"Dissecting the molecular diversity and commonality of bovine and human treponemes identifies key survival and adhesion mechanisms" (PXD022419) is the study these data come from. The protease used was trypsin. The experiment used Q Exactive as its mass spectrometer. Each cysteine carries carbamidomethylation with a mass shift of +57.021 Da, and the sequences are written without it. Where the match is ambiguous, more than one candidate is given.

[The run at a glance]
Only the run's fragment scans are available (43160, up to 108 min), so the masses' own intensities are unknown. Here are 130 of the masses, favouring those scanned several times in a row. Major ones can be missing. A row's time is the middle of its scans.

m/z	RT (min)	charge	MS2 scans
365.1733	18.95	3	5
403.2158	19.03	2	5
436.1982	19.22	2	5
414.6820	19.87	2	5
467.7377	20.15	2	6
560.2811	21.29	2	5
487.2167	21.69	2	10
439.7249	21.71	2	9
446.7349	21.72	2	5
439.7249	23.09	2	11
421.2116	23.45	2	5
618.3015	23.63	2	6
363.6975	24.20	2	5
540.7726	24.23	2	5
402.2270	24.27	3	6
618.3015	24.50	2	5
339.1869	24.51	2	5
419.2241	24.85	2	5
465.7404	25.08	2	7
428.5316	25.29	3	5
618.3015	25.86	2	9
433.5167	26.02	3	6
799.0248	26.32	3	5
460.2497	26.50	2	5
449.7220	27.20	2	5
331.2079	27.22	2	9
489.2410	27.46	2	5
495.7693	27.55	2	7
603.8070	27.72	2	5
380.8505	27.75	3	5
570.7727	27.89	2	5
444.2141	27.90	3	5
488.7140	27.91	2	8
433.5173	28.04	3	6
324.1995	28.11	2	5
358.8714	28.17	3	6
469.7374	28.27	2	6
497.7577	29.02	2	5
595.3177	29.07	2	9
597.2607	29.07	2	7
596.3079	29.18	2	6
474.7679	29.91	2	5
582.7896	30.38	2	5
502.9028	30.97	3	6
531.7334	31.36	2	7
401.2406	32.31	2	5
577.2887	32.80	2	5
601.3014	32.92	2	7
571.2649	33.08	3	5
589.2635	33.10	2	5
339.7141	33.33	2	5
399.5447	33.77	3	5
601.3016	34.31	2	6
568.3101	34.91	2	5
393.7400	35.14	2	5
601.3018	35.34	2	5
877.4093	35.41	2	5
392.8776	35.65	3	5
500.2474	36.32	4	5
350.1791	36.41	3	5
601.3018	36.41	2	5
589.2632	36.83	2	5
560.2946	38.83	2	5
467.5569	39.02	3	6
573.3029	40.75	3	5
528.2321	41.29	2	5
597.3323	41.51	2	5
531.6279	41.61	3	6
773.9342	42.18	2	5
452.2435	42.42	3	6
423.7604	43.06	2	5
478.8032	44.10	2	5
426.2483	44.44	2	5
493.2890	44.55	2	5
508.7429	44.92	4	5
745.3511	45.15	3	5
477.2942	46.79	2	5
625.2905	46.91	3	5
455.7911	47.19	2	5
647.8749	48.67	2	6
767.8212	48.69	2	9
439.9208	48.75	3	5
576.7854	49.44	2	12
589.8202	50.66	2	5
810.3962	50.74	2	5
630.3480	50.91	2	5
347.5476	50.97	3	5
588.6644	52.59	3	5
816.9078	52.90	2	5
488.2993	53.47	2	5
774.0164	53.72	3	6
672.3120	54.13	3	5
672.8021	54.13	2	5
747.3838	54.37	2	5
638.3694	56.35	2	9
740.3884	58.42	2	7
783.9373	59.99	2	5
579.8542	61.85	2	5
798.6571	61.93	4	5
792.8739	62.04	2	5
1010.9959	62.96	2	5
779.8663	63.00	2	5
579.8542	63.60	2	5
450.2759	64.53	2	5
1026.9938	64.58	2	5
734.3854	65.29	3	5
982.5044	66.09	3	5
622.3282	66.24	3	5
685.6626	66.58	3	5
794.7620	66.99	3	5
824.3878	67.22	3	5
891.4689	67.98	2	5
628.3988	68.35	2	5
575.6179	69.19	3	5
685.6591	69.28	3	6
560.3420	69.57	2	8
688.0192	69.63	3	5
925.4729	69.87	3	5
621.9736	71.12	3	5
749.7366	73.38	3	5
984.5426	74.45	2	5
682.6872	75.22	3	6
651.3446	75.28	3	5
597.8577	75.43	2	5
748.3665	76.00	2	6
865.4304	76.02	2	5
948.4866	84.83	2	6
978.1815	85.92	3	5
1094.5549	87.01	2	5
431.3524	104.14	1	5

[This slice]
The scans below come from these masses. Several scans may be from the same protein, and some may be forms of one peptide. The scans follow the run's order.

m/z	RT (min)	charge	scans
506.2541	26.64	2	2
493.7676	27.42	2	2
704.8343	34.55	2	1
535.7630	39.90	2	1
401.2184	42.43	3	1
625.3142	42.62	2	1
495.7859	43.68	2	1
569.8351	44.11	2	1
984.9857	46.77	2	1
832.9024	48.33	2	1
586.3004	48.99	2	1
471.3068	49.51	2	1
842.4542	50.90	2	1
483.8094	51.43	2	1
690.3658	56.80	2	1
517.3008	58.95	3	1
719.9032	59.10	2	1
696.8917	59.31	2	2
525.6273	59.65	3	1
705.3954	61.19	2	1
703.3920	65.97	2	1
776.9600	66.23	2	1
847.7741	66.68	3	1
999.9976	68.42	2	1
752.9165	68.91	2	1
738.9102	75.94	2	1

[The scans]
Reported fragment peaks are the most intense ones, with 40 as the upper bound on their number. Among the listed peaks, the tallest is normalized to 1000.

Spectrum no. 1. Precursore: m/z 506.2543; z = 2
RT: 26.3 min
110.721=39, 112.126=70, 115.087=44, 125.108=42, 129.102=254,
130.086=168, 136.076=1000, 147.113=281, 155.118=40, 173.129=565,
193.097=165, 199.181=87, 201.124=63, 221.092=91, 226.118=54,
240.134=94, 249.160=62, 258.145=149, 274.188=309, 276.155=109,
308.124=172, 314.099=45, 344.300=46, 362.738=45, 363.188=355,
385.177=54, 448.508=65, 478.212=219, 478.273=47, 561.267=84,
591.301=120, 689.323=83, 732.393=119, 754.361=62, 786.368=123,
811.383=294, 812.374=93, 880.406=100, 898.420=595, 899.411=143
Possible sequences:
1) LSGYIDSEK: 99%
Fragment ions:
129.102: y1-H2O
130.086: y1-NH3
136.076: Y immonium
147.113: y1
173.129: a2
193.097: int GY-CO
201.124: b2
221.092: int GY
240.134: b3-H2O
258.145: b3
276.155: y2
308.124: int SGY
363.188: y3
478.212: y4
591.301: y5
754.361: y6
811.383: y7
880.406: y8-H2O
898.420: y8

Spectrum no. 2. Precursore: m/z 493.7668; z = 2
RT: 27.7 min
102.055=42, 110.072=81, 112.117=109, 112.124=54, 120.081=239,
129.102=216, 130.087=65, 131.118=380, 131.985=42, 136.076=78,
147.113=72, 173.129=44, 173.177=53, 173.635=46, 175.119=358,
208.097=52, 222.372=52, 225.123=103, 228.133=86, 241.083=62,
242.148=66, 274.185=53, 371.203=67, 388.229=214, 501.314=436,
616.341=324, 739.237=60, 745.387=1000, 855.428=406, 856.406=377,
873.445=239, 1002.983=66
Possible sequences:
1) IQEDLNVR: 99%
Fragment ions:
102.055: E immonium
175.119: y1
225.123: b2-NH3
228.133: int LN
242.148: b2
274.185: y2
371.203: y3-NH3
388.229: y3
501.314: y4
616.341: y5
745.387: y6
855.428: y7-H2O
856.406: y7-NH3
873.445: y7

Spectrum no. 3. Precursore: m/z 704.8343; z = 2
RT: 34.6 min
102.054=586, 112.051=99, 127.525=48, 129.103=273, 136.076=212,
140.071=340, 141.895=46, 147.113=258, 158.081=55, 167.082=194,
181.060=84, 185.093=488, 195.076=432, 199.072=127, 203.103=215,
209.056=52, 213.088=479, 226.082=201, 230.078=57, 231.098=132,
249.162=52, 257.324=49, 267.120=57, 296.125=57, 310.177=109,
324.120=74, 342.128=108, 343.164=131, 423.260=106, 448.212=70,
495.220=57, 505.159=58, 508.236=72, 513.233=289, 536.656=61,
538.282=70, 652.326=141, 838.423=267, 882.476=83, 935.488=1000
Possible sequences:
1) ETENPSVNDLYK: 99%
Fragment ions:
102.054: a1
129.103: y1-H2O
136.076: Y immonium
147.113: y1
167.082: int PS-H2O
185.093: int PS
203.103: a2
213.088: b2-H2O
230.078: int ND
231.098: b2
310.177: y2
342.128: b3-H2O
343.164: int NDL
423.260: y3
513.233: int PSVND
538.282: y4
652.326: y5
838.423: y7
935.488: y8

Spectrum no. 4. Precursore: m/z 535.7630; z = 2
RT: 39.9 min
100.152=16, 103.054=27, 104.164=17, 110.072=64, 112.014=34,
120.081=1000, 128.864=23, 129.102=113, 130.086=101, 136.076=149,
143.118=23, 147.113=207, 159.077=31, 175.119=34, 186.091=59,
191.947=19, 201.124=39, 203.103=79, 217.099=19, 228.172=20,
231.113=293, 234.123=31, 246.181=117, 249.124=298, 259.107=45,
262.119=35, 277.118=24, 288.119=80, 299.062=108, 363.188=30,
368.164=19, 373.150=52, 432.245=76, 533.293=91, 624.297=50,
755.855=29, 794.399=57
Possible sequences:
1) EFNFTGEVK: 99%
Fragment ions:
120.081: F immonium
129.102: y1-H2O
130.086: y1-NH3
147.113: y1
159.077: int TG
228.172: y2-H2O
234.123: int FN-CO
246.181: y2
249.124: a2
259.107: b2-H2O
262.119: int FN
277.118: b2
288.119: int TGE
373.150: b3-H2O
432.245: y4
533.293: y5
794.399: y7

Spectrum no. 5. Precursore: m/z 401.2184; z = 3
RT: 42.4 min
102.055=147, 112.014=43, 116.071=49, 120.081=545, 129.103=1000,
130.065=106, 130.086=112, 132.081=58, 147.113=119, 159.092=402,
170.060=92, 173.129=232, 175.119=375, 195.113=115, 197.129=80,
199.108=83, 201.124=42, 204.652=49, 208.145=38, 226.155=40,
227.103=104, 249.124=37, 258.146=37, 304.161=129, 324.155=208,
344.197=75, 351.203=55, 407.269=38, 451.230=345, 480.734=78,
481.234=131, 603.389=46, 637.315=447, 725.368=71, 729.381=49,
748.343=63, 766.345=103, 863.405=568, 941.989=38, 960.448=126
Possible sequences:
1) IKPPEWFER: 99%
Fragment ions:
102.055: E immonium
120.081: F immonium
159.092: W immonium
175.119: y1
195.113: int PP
199.108: int PE-CO
226.155: int KP
227.103: int PE
304.161: y2
324.155: int PPE
451.230: y3
480.734: y7^2+
637.315: y4
748.343: y5-H2O
766.345: y5
863.405: y6
960.448: y7

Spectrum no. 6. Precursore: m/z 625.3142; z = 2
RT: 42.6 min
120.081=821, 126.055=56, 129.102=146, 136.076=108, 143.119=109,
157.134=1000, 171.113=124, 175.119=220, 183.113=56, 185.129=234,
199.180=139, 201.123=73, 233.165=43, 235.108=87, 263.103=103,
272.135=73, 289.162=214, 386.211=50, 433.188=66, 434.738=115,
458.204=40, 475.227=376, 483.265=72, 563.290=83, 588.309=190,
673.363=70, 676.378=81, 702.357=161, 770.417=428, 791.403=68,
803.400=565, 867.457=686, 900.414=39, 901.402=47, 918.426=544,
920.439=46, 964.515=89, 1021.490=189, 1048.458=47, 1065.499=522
Possible sequences:
1) AIFDTNLGENR: 99%
Fragment ions:
120.081: F immonium
143.119: int LG-CO
157.134: a2
171.113: int LG
175.119: y1
185.129: b2
235.108: int FD-CO
263.103: int FD
272.135: y2-NH3
289.162: y2
458.204: y4-NH3
475.227: y4
588.309: y5
702.357: y6
803.400: y7
900.414: y8-H2O
901.402: y8-NH3
918.426: y8
1065.499: y9
Likely co-fragmented peptide: LLTEDIYQPR [z=2] - y4 563.290, y5 676.378, y6 791.403, y8 1021.490

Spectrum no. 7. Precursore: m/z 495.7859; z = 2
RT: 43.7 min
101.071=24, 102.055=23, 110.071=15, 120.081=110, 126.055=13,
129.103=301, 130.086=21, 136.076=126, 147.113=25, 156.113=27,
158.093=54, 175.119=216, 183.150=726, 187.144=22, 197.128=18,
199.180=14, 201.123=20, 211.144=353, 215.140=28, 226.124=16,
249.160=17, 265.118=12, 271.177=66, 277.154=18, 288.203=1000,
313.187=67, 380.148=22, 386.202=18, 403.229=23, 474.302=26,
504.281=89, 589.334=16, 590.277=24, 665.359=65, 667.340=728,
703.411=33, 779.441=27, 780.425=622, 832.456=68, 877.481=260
Possible sequences:
1) IPLYTDLR: 99%
Fragment ions:
136.076: Y immonium
158.093: y1-NH3
175.119: y1
183.150: a2
211.144: b2
249.160: int LY-CO
265.118: int YT
271.177: y2-NH3
277.154: int LY
288.203: y2
380.148: int YTD
386.202: y3-NH3
403.229: y3
504.281: y4
667.340: y5
780.425: y6
877.481: y7

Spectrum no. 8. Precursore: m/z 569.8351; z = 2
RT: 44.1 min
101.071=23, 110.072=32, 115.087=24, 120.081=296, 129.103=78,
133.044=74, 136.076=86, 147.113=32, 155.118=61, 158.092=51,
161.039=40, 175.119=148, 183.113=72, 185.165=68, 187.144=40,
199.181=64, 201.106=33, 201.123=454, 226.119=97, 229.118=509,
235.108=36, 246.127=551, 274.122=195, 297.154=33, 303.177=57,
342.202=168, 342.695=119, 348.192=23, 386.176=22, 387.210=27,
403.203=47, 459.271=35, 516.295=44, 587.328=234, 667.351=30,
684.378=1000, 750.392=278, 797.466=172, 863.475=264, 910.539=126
Possible sequences:
1) DIIIPQANVR: 99%
Fragment ions:
101.071: Q immonium
158.092: y1-NH3
175.119: y1
201.123: a2
226.119: int PQ
229.118: b2
297.154: int PQA
342.202: b3
342.695: y6^2+
459.271: y4
587.328: y5
667.351: y6-NH3
684.378: y6
797.466: y7
910.539: y8

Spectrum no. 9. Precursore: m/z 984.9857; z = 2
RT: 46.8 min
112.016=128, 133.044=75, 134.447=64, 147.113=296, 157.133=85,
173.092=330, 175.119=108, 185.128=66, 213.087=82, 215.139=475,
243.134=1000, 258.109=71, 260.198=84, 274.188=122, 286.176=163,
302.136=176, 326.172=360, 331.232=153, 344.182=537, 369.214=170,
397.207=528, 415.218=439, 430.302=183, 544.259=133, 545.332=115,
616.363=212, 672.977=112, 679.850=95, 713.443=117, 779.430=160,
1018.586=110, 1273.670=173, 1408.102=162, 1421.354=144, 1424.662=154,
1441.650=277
Possible sequences:
1) IETAIENTCGTYADVALK: 99%
Fragment ions:
133.044: C(cam) immonium
147.113: y1
157.133: int AI-CO
173.092: int TA
185.128: int AI
215.139: a2
243.134: b2
260.198: y2
286.176: int TAI
302.136: int ETA
326.172: b3-H2O
331.232: y3
344.182: b3
397.207: b4-H2O
415.218: b4
430.302: y4
545.332: y5
616.363: y6
779.430: y7
1441.650: y13

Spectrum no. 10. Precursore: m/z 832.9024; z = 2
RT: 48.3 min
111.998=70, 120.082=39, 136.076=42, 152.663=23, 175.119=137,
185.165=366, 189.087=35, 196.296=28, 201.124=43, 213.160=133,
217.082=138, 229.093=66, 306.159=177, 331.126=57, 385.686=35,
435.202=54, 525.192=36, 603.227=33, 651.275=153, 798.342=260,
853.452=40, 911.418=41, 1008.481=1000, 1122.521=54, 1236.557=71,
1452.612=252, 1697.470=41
Possible sequences:
1) VISENNPLFSEEMR: 99%
Fragment ions:
120.082: F immonium
175.119: y1
185.165: a2
189.087: int SE-CO
201.124: int IS
213.160: b2
217.082: int SE
229.093: int NN
306.159: y2
331.126: int SEN
435.202: y3
651.275: y5
798.342: y6
911.418: y7
1008.481: y8
1122.521: y9
1236.557: y10

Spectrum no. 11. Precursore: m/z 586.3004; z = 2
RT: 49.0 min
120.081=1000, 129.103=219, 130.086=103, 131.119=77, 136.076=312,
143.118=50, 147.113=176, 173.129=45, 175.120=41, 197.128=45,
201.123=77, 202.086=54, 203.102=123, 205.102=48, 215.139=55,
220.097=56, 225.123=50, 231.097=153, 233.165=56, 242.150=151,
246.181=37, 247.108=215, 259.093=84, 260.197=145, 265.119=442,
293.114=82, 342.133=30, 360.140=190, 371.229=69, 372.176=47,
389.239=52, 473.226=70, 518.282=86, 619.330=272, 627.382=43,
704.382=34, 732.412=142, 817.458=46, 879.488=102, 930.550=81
Possible sequences:
1) EYFLTEELK: 99%
Fragment ions:
120.081: F immonium
129.103: y1-H2O
130.086: y1-NH3
136.076: Y immonium
147.113: y1
197.128: int LT-H2O
203.102: int TE-CO
215.139: int LT
231.097: int TE
259.093: int EE
260.197: y2
265.119: a2
293.114: b2
360.140: int TEE
371.229: y3-H2O
372.176: int EEL
389.239: y3
473.226: int LTEE
518.282: y4
619.330: y5
732.412: y6
879.488: y7

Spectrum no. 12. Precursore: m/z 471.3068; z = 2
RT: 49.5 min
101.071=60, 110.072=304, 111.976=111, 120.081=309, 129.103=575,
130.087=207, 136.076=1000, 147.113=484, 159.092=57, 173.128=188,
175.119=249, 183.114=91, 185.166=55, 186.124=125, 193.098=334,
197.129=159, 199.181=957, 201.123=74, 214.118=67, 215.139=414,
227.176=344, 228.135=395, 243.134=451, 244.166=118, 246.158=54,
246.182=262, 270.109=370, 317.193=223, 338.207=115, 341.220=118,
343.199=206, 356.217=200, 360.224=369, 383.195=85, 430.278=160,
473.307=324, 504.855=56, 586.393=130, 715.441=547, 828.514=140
Possible sequences:
1) ILEILNVK: 99%
Fragment ions:
129.103: y1-H2O
130.087: y1-NH3
147.113: y1
186.124: int NV-CO
199.181: a2
214.118: int NV
215.139: int LE-CO
227.176: b2
228.135: int LN
243.134: int LE
246.182: y2
338.207: b3-H2O
341.220: int ILN
343.199: y3-NH3
356.217: b3
360.224: y3
473.307: y4
586.393: y5
715.441: y6
828.514: y7

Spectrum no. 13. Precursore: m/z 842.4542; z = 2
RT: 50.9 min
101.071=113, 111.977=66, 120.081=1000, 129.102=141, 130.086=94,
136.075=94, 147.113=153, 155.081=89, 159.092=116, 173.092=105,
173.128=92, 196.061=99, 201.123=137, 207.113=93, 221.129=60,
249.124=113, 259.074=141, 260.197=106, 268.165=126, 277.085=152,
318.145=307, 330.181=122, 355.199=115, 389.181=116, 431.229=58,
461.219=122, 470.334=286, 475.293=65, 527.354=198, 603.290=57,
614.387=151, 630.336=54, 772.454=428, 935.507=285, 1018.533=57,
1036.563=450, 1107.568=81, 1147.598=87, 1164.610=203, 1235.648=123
Possible sequences:
1) LSFTAQTYGTSGPLLK: 99%
Fragment ions:
101.071: Q immonium
120.081: F immonium
129.102: y1-H2O
130.086: y1-NH3
136.075: Y immonium
147.113: y1
155.081: int GP
173.092: int TA
173.128: a2
201.123: b2
221.129: int FT-CO
249.124: int FT
260.197: y2
268.165: int GPL
330.181: b3-H2O
355.199: int SGPL
431.229: b4-H2O
470.334: y4
527.354: y5
614.387: y6
772.454: y8
935.507: y9
1036.563: y10
1147.598: y11-NH3
1164.610: y11
1235.648: y12

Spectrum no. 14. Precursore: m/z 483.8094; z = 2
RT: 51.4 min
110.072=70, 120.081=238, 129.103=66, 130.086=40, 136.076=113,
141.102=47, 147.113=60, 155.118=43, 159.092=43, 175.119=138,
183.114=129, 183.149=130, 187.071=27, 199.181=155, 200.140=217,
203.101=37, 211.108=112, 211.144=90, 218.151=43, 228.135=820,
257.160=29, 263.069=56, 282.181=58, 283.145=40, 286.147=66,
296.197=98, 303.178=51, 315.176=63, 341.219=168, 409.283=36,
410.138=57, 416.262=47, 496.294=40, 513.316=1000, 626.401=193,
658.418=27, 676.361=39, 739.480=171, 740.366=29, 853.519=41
Possible sequences:
1) LNLLPLAGR: 99%
Fragment ions:
175.119: y1
183.149: int LP-CO
200.140: a2
211.108: b2-NH3
211.144: int LP
228.135: b2
257.160: y5^2+
282.181: int PLA
303.178: y3
341.219: b3
416.262: y4
496.294: y5-NH3
513.316: y5
626.401: y6
739.480: y7
853.519: y8

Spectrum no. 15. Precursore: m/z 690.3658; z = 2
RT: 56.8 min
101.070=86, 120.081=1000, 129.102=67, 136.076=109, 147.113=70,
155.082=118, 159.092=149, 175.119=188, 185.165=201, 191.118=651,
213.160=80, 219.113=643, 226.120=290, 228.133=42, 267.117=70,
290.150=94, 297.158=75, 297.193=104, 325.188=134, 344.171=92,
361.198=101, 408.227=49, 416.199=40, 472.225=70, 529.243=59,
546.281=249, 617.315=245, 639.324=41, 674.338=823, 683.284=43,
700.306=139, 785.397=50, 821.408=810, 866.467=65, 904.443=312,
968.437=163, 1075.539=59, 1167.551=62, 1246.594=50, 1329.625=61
Possible sequences:
1) VLDWNISYIEK: 90%
Fragment ions:
129.102: y1-H2O
136.076: Y immonium
147.113: y1
159.092: W immonium
185.165: a2
213.160: b2
639.324: y5
866.467: y7
1167.551: y9

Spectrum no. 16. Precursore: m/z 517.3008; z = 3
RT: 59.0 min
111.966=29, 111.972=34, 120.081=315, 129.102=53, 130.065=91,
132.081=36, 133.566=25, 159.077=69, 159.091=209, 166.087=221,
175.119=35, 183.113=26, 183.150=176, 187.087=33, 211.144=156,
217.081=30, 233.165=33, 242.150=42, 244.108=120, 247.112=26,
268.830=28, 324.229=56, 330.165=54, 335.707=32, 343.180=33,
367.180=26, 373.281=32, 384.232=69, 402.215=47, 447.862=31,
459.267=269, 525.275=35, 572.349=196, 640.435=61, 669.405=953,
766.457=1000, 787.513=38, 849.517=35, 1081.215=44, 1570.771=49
Possible sequences:
1) LQSVGWIPPIVQGR: 90%
Fragment ions:
159.091: W immonium
175.119: y1
183.150: int IP-CO
211.144: int IP
242.150: b2
244.108: int GW
459.267: y4
572.349: y5
669.405: y6
766.457: y7

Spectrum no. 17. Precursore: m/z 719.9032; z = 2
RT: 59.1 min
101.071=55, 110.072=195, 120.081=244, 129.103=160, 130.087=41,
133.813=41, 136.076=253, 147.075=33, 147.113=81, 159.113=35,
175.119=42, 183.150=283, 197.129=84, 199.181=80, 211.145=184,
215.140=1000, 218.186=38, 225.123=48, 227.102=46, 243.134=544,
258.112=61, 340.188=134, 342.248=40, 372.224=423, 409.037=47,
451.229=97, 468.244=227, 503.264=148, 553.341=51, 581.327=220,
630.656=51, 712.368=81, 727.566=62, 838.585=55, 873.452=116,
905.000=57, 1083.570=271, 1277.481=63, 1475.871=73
Possible sequences:
1) EIIPIEQLMPQK: 99%
Fragment ions:
101.071: Q immonium
129.103: y1-H2O
130.087: y1-NH3
147.113: y1
183.150: int IP-CO
211.145: int IP
215.140: a2
225.123: b2-H2O
243.134: b2
340.188: int PIE
372.224: y3
468.244: int PIEQ
503.264: y4
581.327: int PIEQL
712.368: int PIEQLM
873.452: y7

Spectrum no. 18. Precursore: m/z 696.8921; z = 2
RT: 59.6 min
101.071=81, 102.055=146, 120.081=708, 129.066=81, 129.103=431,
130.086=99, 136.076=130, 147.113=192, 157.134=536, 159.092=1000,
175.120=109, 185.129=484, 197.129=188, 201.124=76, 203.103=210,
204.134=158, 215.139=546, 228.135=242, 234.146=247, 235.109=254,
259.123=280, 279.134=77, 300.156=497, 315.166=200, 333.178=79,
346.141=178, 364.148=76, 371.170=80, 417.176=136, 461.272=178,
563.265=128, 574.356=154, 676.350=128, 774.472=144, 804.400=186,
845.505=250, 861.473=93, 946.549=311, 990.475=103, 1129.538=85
Possible sequences:
1) IADFTASILNISK: 99%
Fragment ions:
120.081: F immonium
129.103: y1-H2O
130.086: y1-NH3
147.113: y1
157.134: a2
185.129: b2
201.124: int SI
228.135: int LN
234.146: y2
300.156: b3
315.166: int NIS
346.141: int DFT-H2O
364.148: int DFT
461.272: y4
574.356: y5
774.472: y7
845.505: y8
946.549: y9

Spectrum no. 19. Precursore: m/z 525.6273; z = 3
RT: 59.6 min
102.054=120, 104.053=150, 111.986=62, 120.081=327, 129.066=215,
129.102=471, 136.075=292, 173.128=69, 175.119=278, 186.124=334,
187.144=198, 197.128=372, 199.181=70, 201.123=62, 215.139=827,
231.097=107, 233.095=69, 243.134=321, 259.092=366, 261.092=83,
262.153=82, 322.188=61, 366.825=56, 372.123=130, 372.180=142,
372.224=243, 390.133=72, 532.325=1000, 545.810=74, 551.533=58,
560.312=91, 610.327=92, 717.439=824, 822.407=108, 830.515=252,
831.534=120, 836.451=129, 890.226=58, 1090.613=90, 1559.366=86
Possible sequences:
1) EIIEEMLGKPIFR: 99%
Fragment ions:
102.054: a1
104.053: M immonium
120.081: F immonium
175.119: y1
186.124: int GK
215.139: a2
231.097: int EE-CO
233.095: int EM-CO
243.134: b2
259.092: int EE
261.092: int EM
322.188: y2
372.123: int EEM-H2O
372.180: int IEE
390.133: int EEM
532.325: y4
545.810: y9^2+
610.327: y10^2+
717.439: y6
830.515: y7
1090.613: y9

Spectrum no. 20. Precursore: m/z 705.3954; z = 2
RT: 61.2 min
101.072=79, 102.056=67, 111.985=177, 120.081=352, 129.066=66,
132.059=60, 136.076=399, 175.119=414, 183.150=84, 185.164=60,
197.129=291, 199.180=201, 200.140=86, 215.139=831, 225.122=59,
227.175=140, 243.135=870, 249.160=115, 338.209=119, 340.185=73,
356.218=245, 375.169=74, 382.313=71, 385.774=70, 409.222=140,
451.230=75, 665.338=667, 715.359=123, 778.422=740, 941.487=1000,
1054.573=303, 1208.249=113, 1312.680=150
Possible sequences:
1) EILLYIANAYAR: 99%
Fragment ions:
102.056: a1
136.076: Y immonium
175.119: y1
199.180: int IL-CO
215.139: a2
225.122: b2-H2O
227.175: int IL
243.135: b2
338.209: b3-H2O
356.218: b3
409.222: y3
665.338: y6
778.422: y7
941.487: y8
1054.573: y9

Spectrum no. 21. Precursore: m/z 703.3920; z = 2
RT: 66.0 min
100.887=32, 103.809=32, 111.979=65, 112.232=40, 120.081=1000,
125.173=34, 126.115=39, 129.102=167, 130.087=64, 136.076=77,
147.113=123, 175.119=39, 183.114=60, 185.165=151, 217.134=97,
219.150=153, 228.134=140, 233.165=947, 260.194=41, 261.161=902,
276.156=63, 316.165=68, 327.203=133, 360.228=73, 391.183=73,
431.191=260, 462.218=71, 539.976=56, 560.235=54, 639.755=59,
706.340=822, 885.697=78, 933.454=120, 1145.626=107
Possible sequences:
1) IFVINLPFADEK: 99%
Fragment ions:
120.081: F immonium
129.102: y1-H2O
130.087: y1-NH3
147.113: y1
228.134: int IN
233.165: a2
261.161: b2
276.156: y2
316.165: int PFA
327.203: int VIN
360.228: b3
391.183: y3
431.191: int PFAD
462.218: y4
560.235: int PFADE
706.340: y6
1145.626: y10

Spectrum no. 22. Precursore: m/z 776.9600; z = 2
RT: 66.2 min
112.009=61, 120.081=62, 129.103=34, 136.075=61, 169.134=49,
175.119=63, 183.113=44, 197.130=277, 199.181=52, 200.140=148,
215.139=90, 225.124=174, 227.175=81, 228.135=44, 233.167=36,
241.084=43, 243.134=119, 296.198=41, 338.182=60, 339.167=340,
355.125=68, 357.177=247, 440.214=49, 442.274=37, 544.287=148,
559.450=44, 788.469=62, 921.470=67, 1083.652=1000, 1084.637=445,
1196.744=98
Possible sequences:
1) ELNIPVVALSQLTR: 90%
Fragment ions:
169.134: int PV-CO
175.119: y1
197.130: int PV
200.140: int LN-CO
215.139: a2
225.124: b2-H2O
228.135: int LN
243.134: b2
296.198: int PVV
339.167: b3-H2O
357.177: b3
788.469: y7
1083.652: y10
1196.744: y11

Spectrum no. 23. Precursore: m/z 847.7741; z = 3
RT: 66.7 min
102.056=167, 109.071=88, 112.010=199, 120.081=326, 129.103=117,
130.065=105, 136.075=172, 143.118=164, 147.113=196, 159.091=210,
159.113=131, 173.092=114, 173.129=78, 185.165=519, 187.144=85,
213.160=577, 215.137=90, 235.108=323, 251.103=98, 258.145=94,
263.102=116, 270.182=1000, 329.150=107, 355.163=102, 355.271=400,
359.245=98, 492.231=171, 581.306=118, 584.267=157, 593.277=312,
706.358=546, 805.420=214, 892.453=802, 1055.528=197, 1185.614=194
Possible sequences: no reliable match

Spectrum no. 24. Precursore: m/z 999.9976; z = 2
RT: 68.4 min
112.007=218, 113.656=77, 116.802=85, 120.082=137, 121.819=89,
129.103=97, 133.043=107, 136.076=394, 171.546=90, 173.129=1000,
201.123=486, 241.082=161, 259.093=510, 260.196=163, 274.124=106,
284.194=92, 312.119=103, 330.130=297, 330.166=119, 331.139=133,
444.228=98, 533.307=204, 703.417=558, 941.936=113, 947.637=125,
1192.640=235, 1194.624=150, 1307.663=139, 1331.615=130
Possible sequences:
1) SLEEAYNGDGFIGLCLLK: 90%
Fragment ions:
120.082: F immonium
129.103: y1-H2O
133.043: C(cam) immonium
136.076: Y immonium
173.129: a2
201.123: b2
241.082: int EE-H2O
259.093: int EE
260.196: y2
274.124: int LC
284.194: int IGL
312.119: int EEA-H2O
330.130: int EEA
330.166: b3
444.228: int IGLC
533.307: y4
703.417: y6
1192.640: y11

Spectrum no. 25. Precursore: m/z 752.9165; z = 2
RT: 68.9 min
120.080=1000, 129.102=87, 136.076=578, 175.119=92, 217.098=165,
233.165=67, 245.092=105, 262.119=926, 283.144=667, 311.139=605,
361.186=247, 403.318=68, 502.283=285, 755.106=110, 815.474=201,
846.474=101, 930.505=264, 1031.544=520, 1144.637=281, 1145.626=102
Possible sequences:
1) FNVLTDSILPMVR: 99%
Fragment ions:
120.080: F immonium
175.119: y1
245.092: b2-NH3
262.119: b2
361.186: b3
502.283: y4
815.474: y7
930.505: y8
1031.544: y9
1144.637: y10

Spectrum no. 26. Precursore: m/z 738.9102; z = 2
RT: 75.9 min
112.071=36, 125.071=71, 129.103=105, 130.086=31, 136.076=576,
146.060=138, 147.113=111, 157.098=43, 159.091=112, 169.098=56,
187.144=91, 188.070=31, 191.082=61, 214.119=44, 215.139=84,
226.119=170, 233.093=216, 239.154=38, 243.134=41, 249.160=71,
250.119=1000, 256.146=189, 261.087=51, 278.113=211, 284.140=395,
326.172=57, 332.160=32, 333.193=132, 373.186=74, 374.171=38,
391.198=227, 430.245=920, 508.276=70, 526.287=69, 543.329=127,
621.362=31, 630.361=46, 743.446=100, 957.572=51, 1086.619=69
Possible sequences:
1) NYLETILSLPWK: 99%
Fragment ions:
129.103: y1-H2O
130.086: y1-NH3
136.076: Y immonium
147.113: y1
159.091: W immonium
187.144: int TI-CO
215.139: int TI
243.134: int LE
250.119: a2
256.146: int PW-CO
261.087: b2-NH3
278.113: b2
284.140: int PW
333.193: y2
373.186: b3-H2O
374.171: b3-NH3
391.198: b3
430.245: y3
543.329: y4
630.361: y5
743.446: y6
957.572: y8
1086.619: y9

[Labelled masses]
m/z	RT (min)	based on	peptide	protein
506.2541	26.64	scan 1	LSGYIDSEK	lon
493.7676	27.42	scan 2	IQEDLNVR	lon
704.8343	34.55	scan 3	ETENPSVNDLYK	lon
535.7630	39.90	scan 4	EFNFTGEVK	lon
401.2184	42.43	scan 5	IKPPEWFER	lon
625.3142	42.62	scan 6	AIFDTNLGENR	Uncharacterized protein (S6A3J8)
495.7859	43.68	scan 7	IPLYTDLR	Uncharacterized protein (S6A3J8)
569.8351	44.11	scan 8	DIIIPQANVR	lon
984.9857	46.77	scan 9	IETAIENTCGTYADVALK	Uncharacterized protein (S6A3J8)
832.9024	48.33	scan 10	VISENNPLFSEEMR	lon
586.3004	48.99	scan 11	EYFLTEELK	lon
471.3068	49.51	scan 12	ILEILNVK	lon
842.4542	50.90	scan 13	LSFTAQTYGTSGPLLK	Uncharacterized protein (S6A3J8)
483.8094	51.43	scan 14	LNLLPLAGR	lon
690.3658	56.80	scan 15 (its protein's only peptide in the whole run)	VLDWNISYIEK	bis(5'-nucleosyl)-tetraphosphatase (symmetrical) (S6A0Q2) (rests on one peptide)
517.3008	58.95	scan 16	LQSVGWIPPIVQGR	Uncharacterized protein (S6A3J8)
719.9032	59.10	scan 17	EIIPIEQLMPQK	lon
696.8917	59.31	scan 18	IADFTASILNISK	lon
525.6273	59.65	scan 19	EIIEEMLGKPIFR	lon
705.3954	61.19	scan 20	EILLYIANAYAR	lon
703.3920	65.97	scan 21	IFVINLPFADEK	arsenite-transporting ATPase (S5ZU84)
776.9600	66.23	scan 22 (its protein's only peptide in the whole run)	ELNIPVVALSQLTR	dnaB (rests on one peptide)
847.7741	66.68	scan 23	unknown	-
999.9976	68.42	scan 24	SLEEAYNGDGFIGLCLLK	lon
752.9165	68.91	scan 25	FNVLTDSILPMVR	arsenite-transporting ATPase (S5ZU84)
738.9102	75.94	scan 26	NYLETILSLPWK	lon

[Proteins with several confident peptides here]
- Scans 1, 2, 3, 4, 5, 8, 10, 11, 12, 14, 17, 18, 19, 20, 24 and 26: 16 peptides of Lon protease (lon, S5ZQV9, Treponema pedis). These scans cover residues 6-26, 46-63, 65-76, 146-159, 171-183, 189-196, 219-226, 233-241, 267-275, 300-311, 498-506, 534-545, 583-595, 664-672 and 744-753 of its 789 residues.
- Scans 6, 7, 9, 13 and 16: 5 peptides of Uncharacterized protein (TPE_1130, S6A3J8, Treponema pedis). These scans cover residues 117-161, 163-170 and 221-234 of its 355 residues.
- Scans 21 and 25: 2 peptides of arsenite-transporting ATPase (TPE_1250, S5ZU84, Treponema pedis). These scans cover residues 148-160 and 327-338 of its 387 residues.